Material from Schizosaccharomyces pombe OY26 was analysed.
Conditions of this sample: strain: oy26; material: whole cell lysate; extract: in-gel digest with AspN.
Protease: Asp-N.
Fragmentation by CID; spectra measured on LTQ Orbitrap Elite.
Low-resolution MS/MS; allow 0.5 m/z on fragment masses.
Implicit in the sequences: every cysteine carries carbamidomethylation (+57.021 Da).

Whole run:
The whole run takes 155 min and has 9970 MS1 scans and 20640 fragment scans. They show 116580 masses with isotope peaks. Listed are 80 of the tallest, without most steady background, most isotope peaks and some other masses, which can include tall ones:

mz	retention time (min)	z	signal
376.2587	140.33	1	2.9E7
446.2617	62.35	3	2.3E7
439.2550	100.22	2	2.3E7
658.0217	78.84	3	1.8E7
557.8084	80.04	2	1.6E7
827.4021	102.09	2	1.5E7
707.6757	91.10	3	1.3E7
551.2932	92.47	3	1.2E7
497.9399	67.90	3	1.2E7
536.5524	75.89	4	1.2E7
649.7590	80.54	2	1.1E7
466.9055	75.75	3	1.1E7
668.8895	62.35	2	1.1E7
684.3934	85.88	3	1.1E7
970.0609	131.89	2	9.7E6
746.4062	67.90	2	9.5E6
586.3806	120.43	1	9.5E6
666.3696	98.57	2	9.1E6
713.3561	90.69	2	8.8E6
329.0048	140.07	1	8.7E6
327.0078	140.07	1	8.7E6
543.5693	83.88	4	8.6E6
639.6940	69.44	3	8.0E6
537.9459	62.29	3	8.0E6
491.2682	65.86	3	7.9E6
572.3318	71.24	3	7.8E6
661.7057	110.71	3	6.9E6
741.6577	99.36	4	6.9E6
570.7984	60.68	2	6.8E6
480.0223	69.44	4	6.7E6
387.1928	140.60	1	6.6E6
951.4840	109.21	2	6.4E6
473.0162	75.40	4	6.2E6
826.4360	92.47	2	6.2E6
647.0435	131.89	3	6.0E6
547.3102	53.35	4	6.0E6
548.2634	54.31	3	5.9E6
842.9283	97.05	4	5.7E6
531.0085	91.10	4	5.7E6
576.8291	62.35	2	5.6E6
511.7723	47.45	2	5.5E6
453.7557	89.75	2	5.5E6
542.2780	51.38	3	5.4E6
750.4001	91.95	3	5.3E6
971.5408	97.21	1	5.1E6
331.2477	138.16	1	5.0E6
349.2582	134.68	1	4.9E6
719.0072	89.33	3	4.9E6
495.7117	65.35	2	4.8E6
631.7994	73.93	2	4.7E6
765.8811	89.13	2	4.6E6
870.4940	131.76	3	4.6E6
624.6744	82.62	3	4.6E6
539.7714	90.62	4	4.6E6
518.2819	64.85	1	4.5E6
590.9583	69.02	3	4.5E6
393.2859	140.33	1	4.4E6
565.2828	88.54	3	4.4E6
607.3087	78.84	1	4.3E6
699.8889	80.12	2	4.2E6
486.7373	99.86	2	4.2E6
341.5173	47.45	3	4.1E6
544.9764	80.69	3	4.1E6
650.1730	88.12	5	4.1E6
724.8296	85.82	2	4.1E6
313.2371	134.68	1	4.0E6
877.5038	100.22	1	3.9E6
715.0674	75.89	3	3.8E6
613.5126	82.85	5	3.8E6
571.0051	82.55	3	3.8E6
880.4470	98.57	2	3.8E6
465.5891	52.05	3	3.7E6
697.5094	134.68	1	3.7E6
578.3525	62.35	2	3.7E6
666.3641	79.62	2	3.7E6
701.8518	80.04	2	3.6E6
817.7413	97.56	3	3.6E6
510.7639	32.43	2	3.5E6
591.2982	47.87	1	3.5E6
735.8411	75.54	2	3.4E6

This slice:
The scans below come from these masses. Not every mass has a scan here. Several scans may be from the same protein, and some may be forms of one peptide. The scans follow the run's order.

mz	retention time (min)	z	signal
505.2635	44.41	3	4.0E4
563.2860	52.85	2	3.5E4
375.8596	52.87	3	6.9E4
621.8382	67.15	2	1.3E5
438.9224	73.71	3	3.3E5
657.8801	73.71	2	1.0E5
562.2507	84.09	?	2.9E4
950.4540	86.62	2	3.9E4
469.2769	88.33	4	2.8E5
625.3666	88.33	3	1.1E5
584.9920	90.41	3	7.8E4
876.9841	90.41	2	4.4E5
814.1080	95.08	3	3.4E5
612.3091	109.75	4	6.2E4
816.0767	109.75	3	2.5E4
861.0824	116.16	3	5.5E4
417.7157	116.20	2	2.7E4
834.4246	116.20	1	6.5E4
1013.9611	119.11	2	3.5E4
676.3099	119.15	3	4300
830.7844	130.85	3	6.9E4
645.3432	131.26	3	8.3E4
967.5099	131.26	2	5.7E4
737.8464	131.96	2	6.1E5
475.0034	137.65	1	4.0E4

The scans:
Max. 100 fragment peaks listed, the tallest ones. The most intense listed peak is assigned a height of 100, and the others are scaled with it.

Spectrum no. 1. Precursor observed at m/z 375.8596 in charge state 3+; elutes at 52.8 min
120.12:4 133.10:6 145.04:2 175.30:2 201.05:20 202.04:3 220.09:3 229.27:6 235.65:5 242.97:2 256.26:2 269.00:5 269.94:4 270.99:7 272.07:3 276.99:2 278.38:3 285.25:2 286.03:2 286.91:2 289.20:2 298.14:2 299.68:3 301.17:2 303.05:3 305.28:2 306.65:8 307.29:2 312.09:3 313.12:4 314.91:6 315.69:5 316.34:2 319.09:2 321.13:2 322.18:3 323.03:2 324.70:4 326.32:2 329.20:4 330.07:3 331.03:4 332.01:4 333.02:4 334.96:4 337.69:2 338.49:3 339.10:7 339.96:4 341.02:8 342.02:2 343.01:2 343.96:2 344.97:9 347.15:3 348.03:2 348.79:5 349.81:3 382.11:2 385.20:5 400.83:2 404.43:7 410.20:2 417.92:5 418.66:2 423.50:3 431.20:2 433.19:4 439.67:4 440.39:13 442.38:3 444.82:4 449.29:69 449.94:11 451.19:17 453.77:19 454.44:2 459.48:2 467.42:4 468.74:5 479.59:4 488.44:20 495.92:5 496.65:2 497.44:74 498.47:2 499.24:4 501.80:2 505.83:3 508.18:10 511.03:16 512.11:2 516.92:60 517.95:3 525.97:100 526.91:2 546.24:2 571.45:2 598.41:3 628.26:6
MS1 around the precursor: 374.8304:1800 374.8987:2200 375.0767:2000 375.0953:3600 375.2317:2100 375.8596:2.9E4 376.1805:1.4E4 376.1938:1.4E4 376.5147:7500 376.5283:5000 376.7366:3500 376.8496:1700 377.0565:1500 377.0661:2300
Marked peaks:
133.10 y2 +GG
220.09 y3 +S
628.26 y7
449.29 y9++ +RI
385.20 b3 +DLR
453.77 b8++
497.44 b9++ +S
525.97 b10++ +G
440.39 y9-H2O++
488.44 b9-H2O++
516.92 b10-H2O++
201.05 a2
Suggested sequence: DLRIGDHVSGG - 0.99

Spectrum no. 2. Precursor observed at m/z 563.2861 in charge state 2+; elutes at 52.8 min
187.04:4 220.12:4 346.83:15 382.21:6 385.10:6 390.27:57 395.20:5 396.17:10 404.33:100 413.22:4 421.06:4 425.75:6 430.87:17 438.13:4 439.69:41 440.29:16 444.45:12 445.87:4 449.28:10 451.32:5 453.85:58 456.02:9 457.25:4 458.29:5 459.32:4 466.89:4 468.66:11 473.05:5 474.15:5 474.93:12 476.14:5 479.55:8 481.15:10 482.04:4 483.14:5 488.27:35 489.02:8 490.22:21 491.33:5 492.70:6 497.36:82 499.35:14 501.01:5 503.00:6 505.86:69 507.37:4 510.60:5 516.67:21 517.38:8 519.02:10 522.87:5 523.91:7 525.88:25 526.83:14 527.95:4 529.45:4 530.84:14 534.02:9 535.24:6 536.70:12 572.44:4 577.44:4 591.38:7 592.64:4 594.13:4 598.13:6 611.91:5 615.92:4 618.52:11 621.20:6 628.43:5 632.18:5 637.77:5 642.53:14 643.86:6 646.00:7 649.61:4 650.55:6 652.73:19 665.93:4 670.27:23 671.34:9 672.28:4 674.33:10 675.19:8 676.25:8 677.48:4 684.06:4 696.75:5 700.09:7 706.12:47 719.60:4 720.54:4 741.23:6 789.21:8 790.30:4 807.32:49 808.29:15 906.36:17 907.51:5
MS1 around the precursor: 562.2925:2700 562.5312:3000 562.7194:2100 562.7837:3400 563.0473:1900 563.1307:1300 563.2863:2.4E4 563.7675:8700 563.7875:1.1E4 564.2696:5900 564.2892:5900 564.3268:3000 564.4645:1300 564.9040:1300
Same neutral mass as scan 1, at another charge and at about the same time. The peaks in common include scan 1's b3, b8++, b9++, b10++, y3 and y9++.
Marked peaks:
220.12 y3 +SGG
456.02 y5 +HV
741.23 y8 +IGD
449.28 y9++ +R
505.86 y10++ +L
385.10 b3 +DLR
670.27 b6 +IGD
807.32 b7 +H
404.33 b7++
906.36 b8 +V
453.85 b8++
497.36 b9++ +S
525.88 b10++ +G
438.13 y5-H2O
481.15 b4-NH3
482.04 b4-NH3 M+1
671.34 b6 M+1
808.29 b7 M+1
907.51 b8 M+1
Suggested sequence: DLRIGDHVSGG - 0.99

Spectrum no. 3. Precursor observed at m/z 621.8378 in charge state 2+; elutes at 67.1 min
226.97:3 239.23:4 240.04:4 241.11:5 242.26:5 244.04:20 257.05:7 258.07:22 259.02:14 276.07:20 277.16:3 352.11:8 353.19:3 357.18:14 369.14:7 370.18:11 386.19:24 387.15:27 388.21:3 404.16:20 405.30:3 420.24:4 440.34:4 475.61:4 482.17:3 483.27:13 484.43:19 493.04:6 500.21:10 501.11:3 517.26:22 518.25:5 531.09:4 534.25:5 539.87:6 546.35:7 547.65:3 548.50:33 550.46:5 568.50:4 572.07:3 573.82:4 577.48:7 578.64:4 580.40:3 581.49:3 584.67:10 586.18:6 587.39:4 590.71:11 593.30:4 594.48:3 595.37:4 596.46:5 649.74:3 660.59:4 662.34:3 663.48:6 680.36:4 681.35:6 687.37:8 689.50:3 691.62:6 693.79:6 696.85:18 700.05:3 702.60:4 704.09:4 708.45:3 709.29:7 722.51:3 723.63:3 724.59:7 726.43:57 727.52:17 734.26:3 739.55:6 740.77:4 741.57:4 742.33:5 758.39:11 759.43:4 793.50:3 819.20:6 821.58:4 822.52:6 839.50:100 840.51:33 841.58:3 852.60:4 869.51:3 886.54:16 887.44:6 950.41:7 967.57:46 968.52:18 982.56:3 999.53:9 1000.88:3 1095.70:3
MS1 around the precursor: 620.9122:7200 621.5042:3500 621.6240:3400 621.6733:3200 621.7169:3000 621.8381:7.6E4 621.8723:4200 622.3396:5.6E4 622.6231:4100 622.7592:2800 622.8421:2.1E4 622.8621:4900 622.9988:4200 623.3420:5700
Marked peaks:
276.07 y2 +QE
404.16 y3 +Q
517.26 y4 +I
758.39 y6 +QI
886.54 y7 +K
999.53 y8 +I
244.04 b2 +DQ
357.18 b3 +I
726.43 b6 +KQI
839.50 b7 +I
967.57 b8 +Q
484.43 b8++
1095.70 b9 +Q
548.50 b9++
258.07 y2-H2O
386.19 y3-H2O
387.15 y3-NH3
869.51 y7-NH3
982.56 y8-NH3
226.97 b2-NH3
595.37 b5-H2O
708.45 b6-H2O
821.58 b7-H2O
822.52 b7-NH3
500.21 y4-NH3 or y8++
388.21 y3-NH3 M+1
405.30 y3 M+1
518.25 y4 M+1
727.52 b6 M+1
759.43 y6 M+1
840.51 b7 M+1
887.44 y7 M+1
968.52 b8 M+1
Suggested sequence: DQIKQIIQQE - 0.99

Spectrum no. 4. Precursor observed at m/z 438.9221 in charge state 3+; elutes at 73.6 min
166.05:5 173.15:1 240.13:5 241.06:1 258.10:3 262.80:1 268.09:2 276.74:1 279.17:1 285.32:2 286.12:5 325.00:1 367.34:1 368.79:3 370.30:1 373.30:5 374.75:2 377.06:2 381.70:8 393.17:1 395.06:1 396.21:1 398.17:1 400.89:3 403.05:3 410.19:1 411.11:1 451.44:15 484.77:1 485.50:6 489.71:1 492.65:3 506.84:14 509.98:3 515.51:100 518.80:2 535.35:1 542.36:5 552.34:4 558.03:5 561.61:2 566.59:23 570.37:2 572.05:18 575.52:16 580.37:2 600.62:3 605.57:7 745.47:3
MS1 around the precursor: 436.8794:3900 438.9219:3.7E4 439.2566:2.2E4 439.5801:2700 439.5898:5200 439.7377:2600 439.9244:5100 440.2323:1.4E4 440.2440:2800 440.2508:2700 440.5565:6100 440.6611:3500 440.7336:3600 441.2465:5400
Marked peaks:
166.05 y1 +F
745.47 y6
373.30 y6++
451.44 y7++ +R
515.51 y8++ +Q
572.05 y9++ +I
600.62 y10++ +G
286.12 b3 +DGI
575.52 b10++
552.34 b5-H2O
566.59 b10-H2O++
258.10 a3
381.70 b7-H2O++ or y9+++
Suggested sequence: DGIQRPLKQIF - 0.99

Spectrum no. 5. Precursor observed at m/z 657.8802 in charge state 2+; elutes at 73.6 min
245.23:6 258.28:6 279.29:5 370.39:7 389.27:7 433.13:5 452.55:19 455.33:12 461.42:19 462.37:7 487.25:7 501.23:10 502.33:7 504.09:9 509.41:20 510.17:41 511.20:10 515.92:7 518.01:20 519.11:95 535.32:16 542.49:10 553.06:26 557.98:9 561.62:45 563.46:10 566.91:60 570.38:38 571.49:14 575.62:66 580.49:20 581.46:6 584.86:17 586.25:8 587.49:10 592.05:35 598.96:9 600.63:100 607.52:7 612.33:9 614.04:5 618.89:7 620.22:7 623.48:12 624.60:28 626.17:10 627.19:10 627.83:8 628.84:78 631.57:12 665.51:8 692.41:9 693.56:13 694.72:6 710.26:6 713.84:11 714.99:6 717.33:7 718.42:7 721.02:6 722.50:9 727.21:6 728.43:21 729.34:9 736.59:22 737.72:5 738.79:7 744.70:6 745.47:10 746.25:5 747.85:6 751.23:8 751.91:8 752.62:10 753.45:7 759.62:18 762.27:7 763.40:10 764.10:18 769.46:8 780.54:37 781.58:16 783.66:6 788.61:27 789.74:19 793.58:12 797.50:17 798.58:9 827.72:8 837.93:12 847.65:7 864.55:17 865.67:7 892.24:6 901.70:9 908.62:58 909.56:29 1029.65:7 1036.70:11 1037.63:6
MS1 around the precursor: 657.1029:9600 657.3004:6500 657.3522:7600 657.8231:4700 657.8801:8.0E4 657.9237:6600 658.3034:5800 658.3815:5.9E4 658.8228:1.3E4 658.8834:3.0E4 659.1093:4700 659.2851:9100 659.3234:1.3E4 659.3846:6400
Same neutral mass as scan 4, in a different charge state and at about the same time. The peaks in common include scan 4's b10++, y6 and y10++.
Marked peaks:
279.29 y2 +IF
535.32 y4 +KQ
745.47 y6 +PL
901.70 y7 +R
1029.65 y8 +Q
600.63 y10++ +GI
570.38 b5
780.54 b7 +PL
908.62 b8 +K
1036.70 b9 +Q
519.11 b9++
575.62 b10++ +I
389.27 y3-H2O
763.40 b7-NH3
258.28 a3
571.49 b5 M+1
781.58 b7 M+1
909.56 b8 M+1
1037.63 b9 M+1
Suggested sequence: DGIQRPLKQIF - 0.99

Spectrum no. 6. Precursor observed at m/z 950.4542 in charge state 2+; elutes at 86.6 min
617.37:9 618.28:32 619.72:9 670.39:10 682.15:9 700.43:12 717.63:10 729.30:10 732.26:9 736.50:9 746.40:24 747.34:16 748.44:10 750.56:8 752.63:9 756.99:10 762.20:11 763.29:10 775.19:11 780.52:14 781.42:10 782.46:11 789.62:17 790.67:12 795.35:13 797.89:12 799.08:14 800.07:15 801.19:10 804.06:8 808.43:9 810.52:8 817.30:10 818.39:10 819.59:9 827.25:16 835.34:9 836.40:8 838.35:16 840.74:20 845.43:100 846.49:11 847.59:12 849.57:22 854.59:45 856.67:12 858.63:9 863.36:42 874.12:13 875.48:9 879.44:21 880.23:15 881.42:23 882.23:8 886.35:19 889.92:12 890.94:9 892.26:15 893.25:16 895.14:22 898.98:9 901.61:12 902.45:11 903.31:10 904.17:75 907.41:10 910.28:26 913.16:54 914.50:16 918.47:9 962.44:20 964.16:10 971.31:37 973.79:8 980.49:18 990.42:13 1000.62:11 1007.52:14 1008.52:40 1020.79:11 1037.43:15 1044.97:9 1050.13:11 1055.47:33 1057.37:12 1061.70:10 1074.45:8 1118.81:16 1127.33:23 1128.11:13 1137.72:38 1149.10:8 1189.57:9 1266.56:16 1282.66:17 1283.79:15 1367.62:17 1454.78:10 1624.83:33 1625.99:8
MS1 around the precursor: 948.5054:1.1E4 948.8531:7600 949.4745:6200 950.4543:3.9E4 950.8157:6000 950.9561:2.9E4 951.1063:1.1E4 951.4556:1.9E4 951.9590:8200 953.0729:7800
Marked peaks:
1055.47 y10
1282.66 y12 +QV
618.28 b5
746.40 b6 +Q
845.43 b7 +V
1008.52 b8 +Y
1137.72 b9 +E
1266.56 b10 +E
1367.62 b11 +T
1454.78 b12 +S
1624.83 b14 +GL
863.36 b15++ +T
913.16 b16++ +V
729.30 b6-NH3
846.49 b7 M+1
1283.79 y12 M+1
1625.99 b14 M+1
Suggested sequence: DKCTIQVYEETSGLTVG - 0.99

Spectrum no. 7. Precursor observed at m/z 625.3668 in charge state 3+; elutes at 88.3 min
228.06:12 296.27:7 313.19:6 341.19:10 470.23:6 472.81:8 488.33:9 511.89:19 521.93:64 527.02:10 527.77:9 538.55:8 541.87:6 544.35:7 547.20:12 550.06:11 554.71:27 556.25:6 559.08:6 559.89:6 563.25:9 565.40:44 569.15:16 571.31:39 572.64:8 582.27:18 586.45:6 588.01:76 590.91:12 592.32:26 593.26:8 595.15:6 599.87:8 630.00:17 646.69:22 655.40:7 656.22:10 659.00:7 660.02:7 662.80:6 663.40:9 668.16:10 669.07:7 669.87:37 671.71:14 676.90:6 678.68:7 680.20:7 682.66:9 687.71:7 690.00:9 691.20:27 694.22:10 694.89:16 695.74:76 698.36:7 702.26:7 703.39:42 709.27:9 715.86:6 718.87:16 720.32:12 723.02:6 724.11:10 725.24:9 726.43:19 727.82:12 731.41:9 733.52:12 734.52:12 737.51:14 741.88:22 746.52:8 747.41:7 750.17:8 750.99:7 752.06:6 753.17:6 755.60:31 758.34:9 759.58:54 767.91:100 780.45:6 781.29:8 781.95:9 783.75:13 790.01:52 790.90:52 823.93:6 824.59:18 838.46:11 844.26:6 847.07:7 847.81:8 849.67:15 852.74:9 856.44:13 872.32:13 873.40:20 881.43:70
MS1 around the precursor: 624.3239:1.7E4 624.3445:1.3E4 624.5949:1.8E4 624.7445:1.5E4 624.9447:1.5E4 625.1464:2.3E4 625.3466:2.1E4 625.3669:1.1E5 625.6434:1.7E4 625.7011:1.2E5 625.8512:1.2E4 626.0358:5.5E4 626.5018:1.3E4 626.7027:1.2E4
Marked peaks:
780.45 y6
646.69 y11++
703.39 y12++ +L
767.91 y13++ +E
852.74 y15++ +GI
881.43 y16++ +G
588.01 y16+++
228.06 b3 +(+42.01)-AGG
341.19 b4 +I
470.23 b5 +E
669.87 b13++
790.01 b15++ +LK
847.07 b16++ +N
565.40 b16+++ or b6-H2O
Suggested sequence: (+42.01)-AGGIELAKKAIRSLKNY - 0.99

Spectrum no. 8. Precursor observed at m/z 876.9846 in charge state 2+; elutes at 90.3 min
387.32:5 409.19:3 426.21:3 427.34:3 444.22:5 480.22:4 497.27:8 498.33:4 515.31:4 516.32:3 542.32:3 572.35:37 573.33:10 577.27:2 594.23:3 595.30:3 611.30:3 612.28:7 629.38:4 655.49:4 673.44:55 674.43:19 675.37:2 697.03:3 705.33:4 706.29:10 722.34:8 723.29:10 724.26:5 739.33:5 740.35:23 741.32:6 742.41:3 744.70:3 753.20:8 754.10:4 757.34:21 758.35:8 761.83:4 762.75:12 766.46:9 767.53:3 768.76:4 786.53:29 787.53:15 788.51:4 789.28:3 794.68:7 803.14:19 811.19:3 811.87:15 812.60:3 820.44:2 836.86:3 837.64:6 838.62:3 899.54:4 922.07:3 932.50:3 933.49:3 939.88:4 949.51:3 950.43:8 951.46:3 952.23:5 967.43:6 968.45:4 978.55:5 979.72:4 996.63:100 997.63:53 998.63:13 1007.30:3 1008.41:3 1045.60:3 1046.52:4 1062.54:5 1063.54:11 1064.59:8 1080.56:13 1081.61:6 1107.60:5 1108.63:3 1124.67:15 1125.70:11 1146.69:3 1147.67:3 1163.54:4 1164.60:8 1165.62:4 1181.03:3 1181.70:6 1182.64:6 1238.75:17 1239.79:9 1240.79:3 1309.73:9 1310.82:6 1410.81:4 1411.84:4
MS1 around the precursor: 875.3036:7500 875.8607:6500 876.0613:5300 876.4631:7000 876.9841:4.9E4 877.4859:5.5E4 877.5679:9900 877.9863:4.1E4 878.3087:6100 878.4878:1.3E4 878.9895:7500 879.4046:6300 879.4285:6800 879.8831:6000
Marked peaks:
387.32 y3 +RVL
572.35 y5 +GQ
673.44 y6 +T
786.53 y7 +L
899.54 y8 +L
996.63 y9 +P
1124.67 y10 +Q
1238.75 y11 +N
1309.73 y12 +A
1410.81 y13 +T
762.75 y14++ +L
444.22 b4
629.38 b6 +AN
757.34 b7 +Q
967.43 b9 +PL
1080.56 b10 +L
1181.70 b11 +T
426.21 b4-H2O
611.30 b6-H2O
612.28 b6-NH3
739.33 b7-H2O
740.35 b7-NH3
949.51 b9-H2O
950.43 b9-NH3
1062.54 b10-H2O
1063.54 b10-NH3
1163.54 b11-H2O
1164.60 b11-NH3
573.33 y5 M+1
674.43 y6 M+1
741.32 b7-NH3 M+1
758.35 b7 M+1
787.53 y7 M+1
951.46 b9-NH3 M+1
968.45 b9 M+1
997.63 y9 M+1
1064.59 b10-NH3 M+1
1081.61 b10 M+1
1125.70 y10 M+1
1165.62 b11-NH3 M+1
1239.79 y11 M+1
1310.82 y12 M+1
1411.84 y13 M+1
Suggested sequence: DNLTANQPLLTGQRVL - 0.99

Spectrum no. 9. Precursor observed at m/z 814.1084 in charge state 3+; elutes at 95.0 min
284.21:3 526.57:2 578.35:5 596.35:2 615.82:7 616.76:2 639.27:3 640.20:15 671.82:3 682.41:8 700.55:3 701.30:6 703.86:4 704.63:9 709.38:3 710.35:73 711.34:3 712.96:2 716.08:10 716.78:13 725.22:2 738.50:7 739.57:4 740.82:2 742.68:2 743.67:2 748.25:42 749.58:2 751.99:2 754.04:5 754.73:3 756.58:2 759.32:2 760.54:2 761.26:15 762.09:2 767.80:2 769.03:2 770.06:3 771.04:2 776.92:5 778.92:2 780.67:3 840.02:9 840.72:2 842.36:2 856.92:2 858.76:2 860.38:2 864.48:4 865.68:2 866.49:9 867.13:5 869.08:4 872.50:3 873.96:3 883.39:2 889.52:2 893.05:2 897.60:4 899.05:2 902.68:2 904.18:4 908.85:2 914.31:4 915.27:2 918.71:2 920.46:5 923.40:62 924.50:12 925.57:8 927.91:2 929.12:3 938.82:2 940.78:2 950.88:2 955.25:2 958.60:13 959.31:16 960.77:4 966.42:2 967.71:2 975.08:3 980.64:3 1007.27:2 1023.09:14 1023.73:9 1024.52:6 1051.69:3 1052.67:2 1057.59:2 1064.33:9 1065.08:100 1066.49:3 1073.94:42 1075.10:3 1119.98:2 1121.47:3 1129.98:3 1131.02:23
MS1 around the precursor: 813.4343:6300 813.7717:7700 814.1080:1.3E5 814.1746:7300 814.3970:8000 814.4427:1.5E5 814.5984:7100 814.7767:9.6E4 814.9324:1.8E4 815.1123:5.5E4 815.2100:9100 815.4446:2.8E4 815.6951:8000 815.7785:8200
Marked peaks:
709.38 y6
920.46 y9 +GPG
872.50 y17++
1065.08 y20++ +QRT
640.20 b12++
704.63 b13++ +E
761.26 b14++ +L
866.49 b17++ +GPG
958.60 b19++ +LA
1023.09 b20++ +E
1073.94 b21++ +T
716.08 b21+++
284.21 a3
710.35 y20+++ or b21-H2O+++
923.40 b18++ or y18++
Suggested sequence: DPVQRTGKPLSVELGPGLAETIY - 0.99

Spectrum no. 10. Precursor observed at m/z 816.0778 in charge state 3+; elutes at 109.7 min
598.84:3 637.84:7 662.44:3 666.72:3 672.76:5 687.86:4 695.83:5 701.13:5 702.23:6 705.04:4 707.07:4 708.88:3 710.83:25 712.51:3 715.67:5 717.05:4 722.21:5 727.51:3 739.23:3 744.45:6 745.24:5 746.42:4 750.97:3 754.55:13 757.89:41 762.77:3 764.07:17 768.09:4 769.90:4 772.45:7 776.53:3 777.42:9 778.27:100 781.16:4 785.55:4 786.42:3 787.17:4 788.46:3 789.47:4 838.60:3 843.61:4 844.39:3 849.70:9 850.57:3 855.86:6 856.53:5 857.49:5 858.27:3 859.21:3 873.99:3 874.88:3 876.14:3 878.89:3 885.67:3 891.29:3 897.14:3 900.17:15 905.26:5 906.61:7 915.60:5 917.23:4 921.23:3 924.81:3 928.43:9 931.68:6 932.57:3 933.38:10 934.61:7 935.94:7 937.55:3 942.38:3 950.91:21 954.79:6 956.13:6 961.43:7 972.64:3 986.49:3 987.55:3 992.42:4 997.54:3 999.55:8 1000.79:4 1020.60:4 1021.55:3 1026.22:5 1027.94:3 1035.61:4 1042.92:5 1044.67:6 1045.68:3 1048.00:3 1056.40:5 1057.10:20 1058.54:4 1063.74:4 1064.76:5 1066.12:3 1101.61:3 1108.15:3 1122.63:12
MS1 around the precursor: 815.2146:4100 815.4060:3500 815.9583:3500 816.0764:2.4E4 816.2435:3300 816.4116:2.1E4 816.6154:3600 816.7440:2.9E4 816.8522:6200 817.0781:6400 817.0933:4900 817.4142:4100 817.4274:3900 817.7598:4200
Marked peaks:
757.89 y14++
950.91 y17++ +WAE
1122.63 y20++ +TSR
933.38 b8
Suggested sequence: DSTSRWAEALREISGRLAEMPA - 0.85

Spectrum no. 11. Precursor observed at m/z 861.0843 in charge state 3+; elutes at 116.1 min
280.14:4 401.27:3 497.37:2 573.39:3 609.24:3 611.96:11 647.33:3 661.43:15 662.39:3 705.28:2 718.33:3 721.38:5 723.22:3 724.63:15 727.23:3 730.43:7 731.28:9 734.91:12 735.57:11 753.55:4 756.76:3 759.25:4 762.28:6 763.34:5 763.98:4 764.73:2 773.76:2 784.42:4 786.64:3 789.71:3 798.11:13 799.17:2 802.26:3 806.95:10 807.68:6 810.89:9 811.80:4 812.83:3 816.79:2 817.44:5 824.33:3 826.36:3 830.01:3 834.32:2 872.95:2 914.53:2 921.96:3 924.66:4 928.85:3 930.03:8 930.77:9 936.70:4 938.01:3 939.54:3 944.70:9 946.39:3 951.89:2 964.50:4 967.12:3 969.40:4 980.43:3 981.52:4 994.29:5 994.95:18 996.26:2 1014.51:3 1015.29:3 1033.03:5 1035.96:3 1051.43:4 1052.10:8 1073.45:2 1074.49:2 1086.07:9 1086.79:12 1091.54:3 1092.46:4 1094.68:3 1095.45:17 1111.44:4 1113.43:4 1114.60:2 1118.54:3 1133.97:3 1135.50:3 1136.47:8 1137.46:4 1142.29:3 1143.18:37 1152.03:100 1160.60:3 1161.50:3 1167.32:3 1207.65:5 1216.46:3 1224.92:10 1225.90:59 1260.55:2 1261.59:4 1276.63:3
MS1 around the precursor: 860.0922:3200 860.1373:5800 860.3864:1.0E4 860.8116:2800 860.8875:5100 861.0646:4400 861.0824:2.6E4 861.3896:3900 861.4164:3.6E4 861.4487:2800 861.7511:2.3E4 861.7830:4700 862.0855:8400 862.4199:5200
Marked peaks:
280.14 y2 +FN
969.40 y8
1113.43 y10 +GS
1260.55 y11 +F
611.96 b12++
661.43 b13++ +V
734.91 b14++ +F
806.95 b16++ +GS
930.03 b18++ +VF
994.95 b19++ +E
1152.03 b22++ +NSL
798.11 b16-H2O++
1086.07 b21-H2O++
1095.45 y10-H2O or b21++
1224.92 b23++ or y23-H2O++
1114.60 y10 M+1
Suggested sequence: DLRIGDHVSGGDVFGSVFENSLFN - 0.99

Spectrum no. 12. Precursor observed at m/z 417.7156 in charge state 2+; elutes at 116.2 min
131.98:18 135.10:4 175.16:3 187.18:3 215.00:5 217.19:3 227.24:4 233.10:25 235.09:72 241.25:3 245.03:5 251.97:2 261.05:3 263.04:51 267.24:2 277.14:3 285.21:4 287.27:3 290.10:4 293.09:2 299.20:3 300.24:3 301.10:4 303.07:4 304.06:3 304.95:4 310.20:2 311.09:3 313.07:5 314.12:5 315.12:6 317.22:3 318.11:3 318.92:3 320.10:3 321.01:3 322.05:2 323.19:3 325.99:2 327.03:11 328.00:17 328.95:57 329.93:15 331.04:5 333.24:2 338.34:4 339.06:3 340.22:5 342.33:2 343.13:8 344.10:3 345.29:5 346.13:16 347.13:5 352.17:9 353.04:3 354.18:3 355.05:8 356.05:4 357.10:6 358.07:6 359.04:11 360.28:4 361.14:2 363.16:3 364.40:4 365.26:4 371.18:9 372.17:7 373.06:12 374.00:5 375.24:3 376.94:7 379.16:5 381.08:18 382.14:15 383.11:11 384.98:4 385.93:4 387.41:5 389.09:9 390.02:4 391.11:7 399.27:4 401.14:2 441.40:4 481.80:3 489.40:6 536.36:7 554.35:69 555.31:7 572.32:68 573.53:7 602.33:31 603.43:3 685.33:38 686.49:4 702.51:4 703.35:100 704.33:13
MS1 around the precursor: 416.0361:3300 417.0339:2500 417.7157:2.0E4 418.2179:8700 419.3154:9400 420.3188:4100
Marked peaks:
131.98 y1 +I
233.10 y2 +T
346.13 y3 +L
572.32 y5 +PE
263.04 b2 +DF
602.33 b5 +PEL
703.35 b6 +T
245.03 b2-H2O
685.33 b6-H2O
235.09 a2
603.43 b5 M+1
686.49 b6-H2O M+1
704.33 b6 M+1
Suggested sequence: DFPELTI - 0.99

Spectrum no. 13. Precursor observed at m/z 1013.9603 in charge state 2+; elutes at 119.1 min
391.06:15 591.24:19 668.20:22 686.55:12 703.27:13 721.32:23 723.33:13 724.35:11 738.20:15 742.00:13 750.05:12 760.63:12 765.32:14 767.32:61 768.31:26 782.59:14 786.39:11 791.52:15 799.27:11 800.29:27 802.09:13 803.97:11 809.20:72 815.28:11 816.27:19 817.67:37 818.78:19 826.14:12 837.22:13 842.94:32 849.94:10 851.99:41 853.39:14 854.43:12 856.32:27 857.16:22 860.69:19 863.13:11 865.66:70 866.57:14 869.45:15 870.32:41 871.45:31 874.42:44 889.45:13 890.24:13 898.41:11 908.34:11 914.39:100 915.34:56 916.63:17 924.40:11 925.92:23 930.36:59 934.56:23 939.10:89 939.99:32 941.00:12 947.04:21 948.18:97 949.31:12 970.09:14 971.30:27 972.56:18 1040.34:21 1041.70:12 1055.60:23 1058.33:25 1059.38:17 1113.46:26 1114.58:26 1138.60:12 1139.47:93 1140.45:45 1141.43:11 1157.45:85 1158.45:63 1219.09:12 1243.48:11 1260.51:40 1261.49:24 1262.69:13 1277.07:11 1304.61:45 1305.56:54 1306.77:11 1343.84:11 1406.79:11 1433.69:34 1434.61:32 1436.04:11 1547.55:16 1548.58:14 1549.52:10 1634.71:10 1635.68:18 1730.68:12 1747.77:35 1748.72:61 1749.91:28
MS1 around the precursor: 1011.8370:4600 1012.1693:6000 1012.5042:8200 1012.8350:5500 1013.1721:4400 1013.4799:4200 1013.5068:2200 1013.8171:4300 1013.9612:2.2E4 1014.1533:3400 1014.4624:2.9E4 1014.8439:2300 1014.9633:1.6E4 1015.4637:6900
Compared with scan 11, the neutral mass is about 554.33 Da lighter. The peaks in common include scan 11's y10 and y11. Moved by the same mass, divided by the ion's charge: that scan's b22++ to 874.42 (b17++ here).
Marked peaks:
723.33 y6
870.32 y7 +F
1113.46 y10 +GSV
1260.51 y11 +F
668.20 b7
767.32 b8 +V
914.39 b9 +F
971.30 b10 +G
1058.33 b11 +S
1157.45 b12 +V
1304.61 b13 +F
1433.69 b14 +E
1547.55 b15 +N
1634.71 b16 +S
1747.77 b17 +L
874.42 b17++
853.39 y7-NH3
1040.34 b11-H2O
1139.47 b12-H2O
1730.68 b17-NH3
768.31 b8 M+1
915.34 b9 M+1
1059.38 b11 M+1
1140.45 b12-H2O M+1
1158.45 b12 M+1
1261.49 y11 M+1
1434.61 b14 M+1
1548.58 b15 M+1
Suggested sequence: DHVSGGDVFGSVFENSLFN - 0.99

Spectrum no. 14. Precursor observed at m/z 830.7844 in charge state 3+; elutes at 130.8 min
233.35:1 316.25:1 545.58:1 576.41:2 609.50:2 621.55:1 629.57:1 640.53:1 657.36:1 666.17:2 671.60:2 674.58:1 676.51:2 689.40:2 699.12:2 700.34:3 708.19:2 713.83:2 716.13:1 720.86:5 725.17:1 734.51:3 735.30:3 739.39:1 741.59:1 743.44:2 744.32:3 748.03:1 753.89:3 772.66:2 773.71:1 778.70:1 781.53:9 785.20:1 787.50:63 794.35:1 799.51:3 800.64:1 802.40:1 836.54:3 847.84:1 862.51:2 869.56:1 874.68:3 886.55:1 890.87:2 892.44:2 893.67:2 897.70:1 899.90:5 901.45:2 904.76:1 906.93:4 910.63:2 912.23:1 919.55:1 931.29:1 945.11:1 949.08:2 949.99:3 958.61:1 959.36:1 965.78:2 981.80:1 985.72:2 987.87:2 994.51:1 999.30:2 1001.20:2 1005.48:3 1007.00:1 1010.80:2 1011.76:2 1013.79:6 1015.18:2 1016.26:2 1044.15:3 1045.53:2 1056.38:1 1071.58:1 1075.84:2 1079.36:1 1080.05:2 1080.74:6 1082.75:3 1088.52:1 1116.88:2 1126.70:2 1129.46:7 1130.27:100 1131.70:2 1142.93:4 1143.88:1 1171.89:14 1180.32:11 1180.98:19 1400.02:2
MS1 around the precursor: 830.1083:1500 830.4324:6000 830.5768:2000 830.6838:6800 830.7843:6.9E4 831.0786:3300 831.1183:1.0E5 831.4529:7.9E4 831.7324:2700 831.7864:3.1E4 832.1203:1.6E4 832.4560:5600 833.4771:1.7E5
Marked peaks:
892.44 y8
1005.48 y9 +L
1080.05 b20++
1129.46 b21++ +V
1180.32 b22++ +T
734.51 b14-H2O++
787.50 b22+++ or y7-H2O
Suggested sequence: DSMLEIIQLVGKSALSETDKVTL - 0.99

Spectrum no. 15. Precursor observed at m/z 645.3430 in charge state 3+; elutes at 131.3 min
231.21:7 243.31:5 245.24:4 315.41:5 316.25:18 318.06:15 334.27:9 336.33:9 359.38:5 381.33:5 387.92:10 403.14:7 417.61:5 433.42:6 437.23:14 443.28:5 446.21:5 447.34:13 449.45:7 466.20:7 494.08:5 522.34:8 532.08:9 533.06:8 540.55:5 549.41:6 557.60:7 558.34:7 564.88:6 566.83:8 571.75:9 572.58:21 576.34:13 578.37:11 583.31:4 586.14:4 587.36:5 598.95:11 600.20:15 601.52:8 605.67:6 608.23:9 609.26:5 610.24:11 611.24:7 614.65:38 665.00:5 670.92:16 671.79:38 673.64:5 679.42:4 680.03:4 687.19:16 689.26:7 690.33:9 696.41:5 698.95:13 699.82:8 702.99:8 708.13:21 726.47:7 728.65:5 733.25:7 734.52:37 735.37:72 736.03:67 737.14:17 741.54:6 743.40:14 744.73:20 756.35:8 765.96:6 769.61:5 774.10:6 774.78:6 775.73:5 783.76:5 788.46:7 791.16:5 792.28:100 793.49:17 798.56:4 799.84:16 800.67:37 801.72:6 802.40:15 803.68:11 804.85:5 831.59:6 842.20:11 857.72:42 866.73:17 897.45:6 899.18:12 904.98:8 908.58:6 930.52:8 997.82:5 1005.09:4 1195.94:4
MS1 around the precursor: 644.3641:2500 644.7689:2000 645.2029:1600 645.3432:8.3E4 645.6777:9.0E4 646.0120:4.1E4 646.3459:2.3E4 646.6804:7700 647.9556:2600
Marked peaks:
336.33 y3 +SET
735.37 y7
792.28 y8 +G
446.21 y9++ +V
566.83 y11++ +QL
680.03 y13++ +II
744.73 y14++ +E
866.73 y16++ +ML
334.27 b3 +DSM
447.34 b4 +L
576.34 b5 +E
689.26 b6 +I
802.40 b7 +I
930.52 b8 +Q
571.75 b10++ +LV
600.20 b11++ +G
708.13 b13++ +KS
743.40 b14++ +A
799.84 b15++ +L
318.06 y3-H2O
857.72 y16-H2O++
698.95 b13-H2O++
734.52 b14-H2O++
899.18 b17-H2O++
Suggested sequence: DSMLEIIQLVGKSALSET - 0.99

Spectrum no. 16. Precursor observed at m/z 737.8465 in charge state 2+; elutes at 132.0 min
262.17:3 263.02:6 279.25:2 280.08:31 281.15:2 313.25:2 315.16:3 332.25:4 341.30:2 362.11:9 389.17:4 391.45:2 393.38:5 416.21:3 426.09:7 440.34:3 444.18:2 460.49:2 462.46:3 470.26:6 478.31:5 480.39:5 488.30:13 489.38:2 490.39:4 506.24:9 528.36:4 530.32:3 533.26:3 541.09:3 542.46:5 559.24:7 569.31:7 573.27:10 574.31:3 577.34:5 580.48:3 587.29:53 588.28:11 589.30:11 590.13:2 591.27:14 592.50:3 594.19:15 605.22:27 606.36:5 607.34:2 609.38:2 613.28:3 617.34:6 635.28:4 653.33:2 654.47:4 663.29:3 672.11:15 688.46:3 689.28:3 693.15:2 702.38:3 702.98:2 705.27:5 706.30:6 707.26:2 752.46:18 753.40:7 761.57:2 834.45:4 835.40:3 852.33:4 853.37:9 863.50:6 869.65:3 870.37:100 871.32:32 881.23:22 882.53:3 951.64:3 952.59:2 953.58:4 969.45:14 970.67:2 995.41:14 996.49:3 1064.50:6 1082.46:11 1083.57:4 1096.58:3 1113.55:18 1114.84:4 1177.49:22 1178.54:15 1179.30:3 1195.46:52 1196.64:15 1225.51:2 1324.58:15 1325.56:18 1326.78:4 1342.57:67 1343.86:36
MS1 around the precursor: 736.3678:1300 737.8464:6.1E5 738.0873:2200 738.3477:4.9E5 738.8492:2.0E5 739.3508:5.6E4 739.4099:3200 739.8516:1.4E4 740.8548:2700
Relative to scan 13, the neutral mass is about 552.23 Da lighter. The peaks in common include that scan's y7 and y10. Moved by the same mass: scan 13's b9 to 362.11 (b3 here), b11 to 506.24 (b5 here), b12 to 605.22 (b6 here), b13 to 752.46 (b7 here), b14 to 881.23 (b8 here).
Marked peaks:
280.08 y2 +FN
594.19 y5 +NSL
870.37 y7 +FE
969.45 y8 +V
1113.55 y10 +GS
362.11 b3 +DVF
506.24 b5 +GS
605.22 b6 +V
752.46 b7 +F
881.23 b8 +E
995.41 b9 +N
1082.46 b10 +S
1195.46 b11 +L
1342.57 b12 +F
262.17 y2-H2O
263.02 y2-NH3
705.27 y6-H2O
706.30 y6-NH3
852.33 y7-H2O
488.30 b5-H2O
587.29 b6-H2O
1064.50 b10-H2O
1177.49 b11-H2O
1324.58 b12-H2O
1325.56 b12-NH3
853.37 y7-NH3 or a8
489.38 b5-H2O M+1
588.28 b6-H2O M+1
606.36 b6 M+1
707.26 y6-NH3 M+1
753.40 b7 M+1
871.32 y7 M+1
996.49 b9 M+1
1083.57 b10 M+1
1196.64 b11 M+1
Suggested sequence: DVFGSVFENSLFN - 0.99

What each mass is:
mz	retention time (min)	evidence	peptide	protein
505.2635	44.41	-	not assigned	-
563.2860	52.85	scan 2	DLRIGDHVSGG	vma1
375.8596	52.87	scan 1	DLRIGDHVSGG	vma1
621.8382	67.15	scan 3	DQIKQIIQQE	vma1
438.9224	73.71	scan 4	DGIQRPLKQIF	vma1
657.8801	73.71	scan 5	DGIQRPLKQIF	vma1
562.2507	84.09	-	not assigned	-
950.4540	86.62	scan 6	DKCTIQVYEETSGLTVG	vma1
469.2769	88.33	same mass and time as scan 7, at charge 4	(+42.01)-AGGIELAKKAIRSLKNY	vma1
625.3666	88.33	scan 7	(+42.01)-AGGIELAKKAIRSLKNY	vma1
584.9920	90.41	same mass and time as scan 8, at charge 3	DNLTANQPLLTGQRVL	vma1
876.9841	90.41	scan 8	DNLTANQPLLTGQRVL	vma1
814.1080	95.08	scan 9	DPVQRTGKPLSVELGPGLAETIY	vma1
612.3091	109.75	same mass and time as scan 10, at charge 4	DSTSRWAEALREISGRLAEMPA	vma1
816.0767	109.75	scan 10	DSTSRWAEALREISGRLAEMPA	vma1
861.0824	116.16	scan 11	DLRIGDHVSGGDVFGSVFENSLFN	vma1
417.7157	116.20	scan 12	DFPELTI	vma1
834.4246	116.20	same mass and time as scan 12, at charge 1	DFPELTI	vma1
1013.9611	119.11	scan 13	DHVSGGDVFGSVFENSLFN	vma1
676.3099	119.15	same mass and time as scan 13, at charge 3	DHVSGGDVFGSVFENSLFN	vma1
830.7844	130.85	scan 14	DSMLEIIQLVGKSALSETDKVTL	vma1
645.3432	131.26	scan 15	DSMLEIIQLVGKSALSET	vma1
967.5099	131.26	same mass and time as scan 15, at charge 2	DSMLEIIQLVGKSALSET	vma1
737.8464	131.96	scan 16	DVFGSVFENSLFN	vma1
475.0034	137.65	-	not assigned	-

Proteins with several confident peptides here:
- Scans 1, 2, 3, 4, 5, 6, 7, 8, 9, 10, 11, 12, 13, 14, 15 and 16: 14 peptides of V-type proton ATPase catalytic subunit A (vma1, P31406). These scans cover residues 2-18, 67-117, 147-170, 227-242, 298-304, 357-378 and 485-517 of its 619 residues.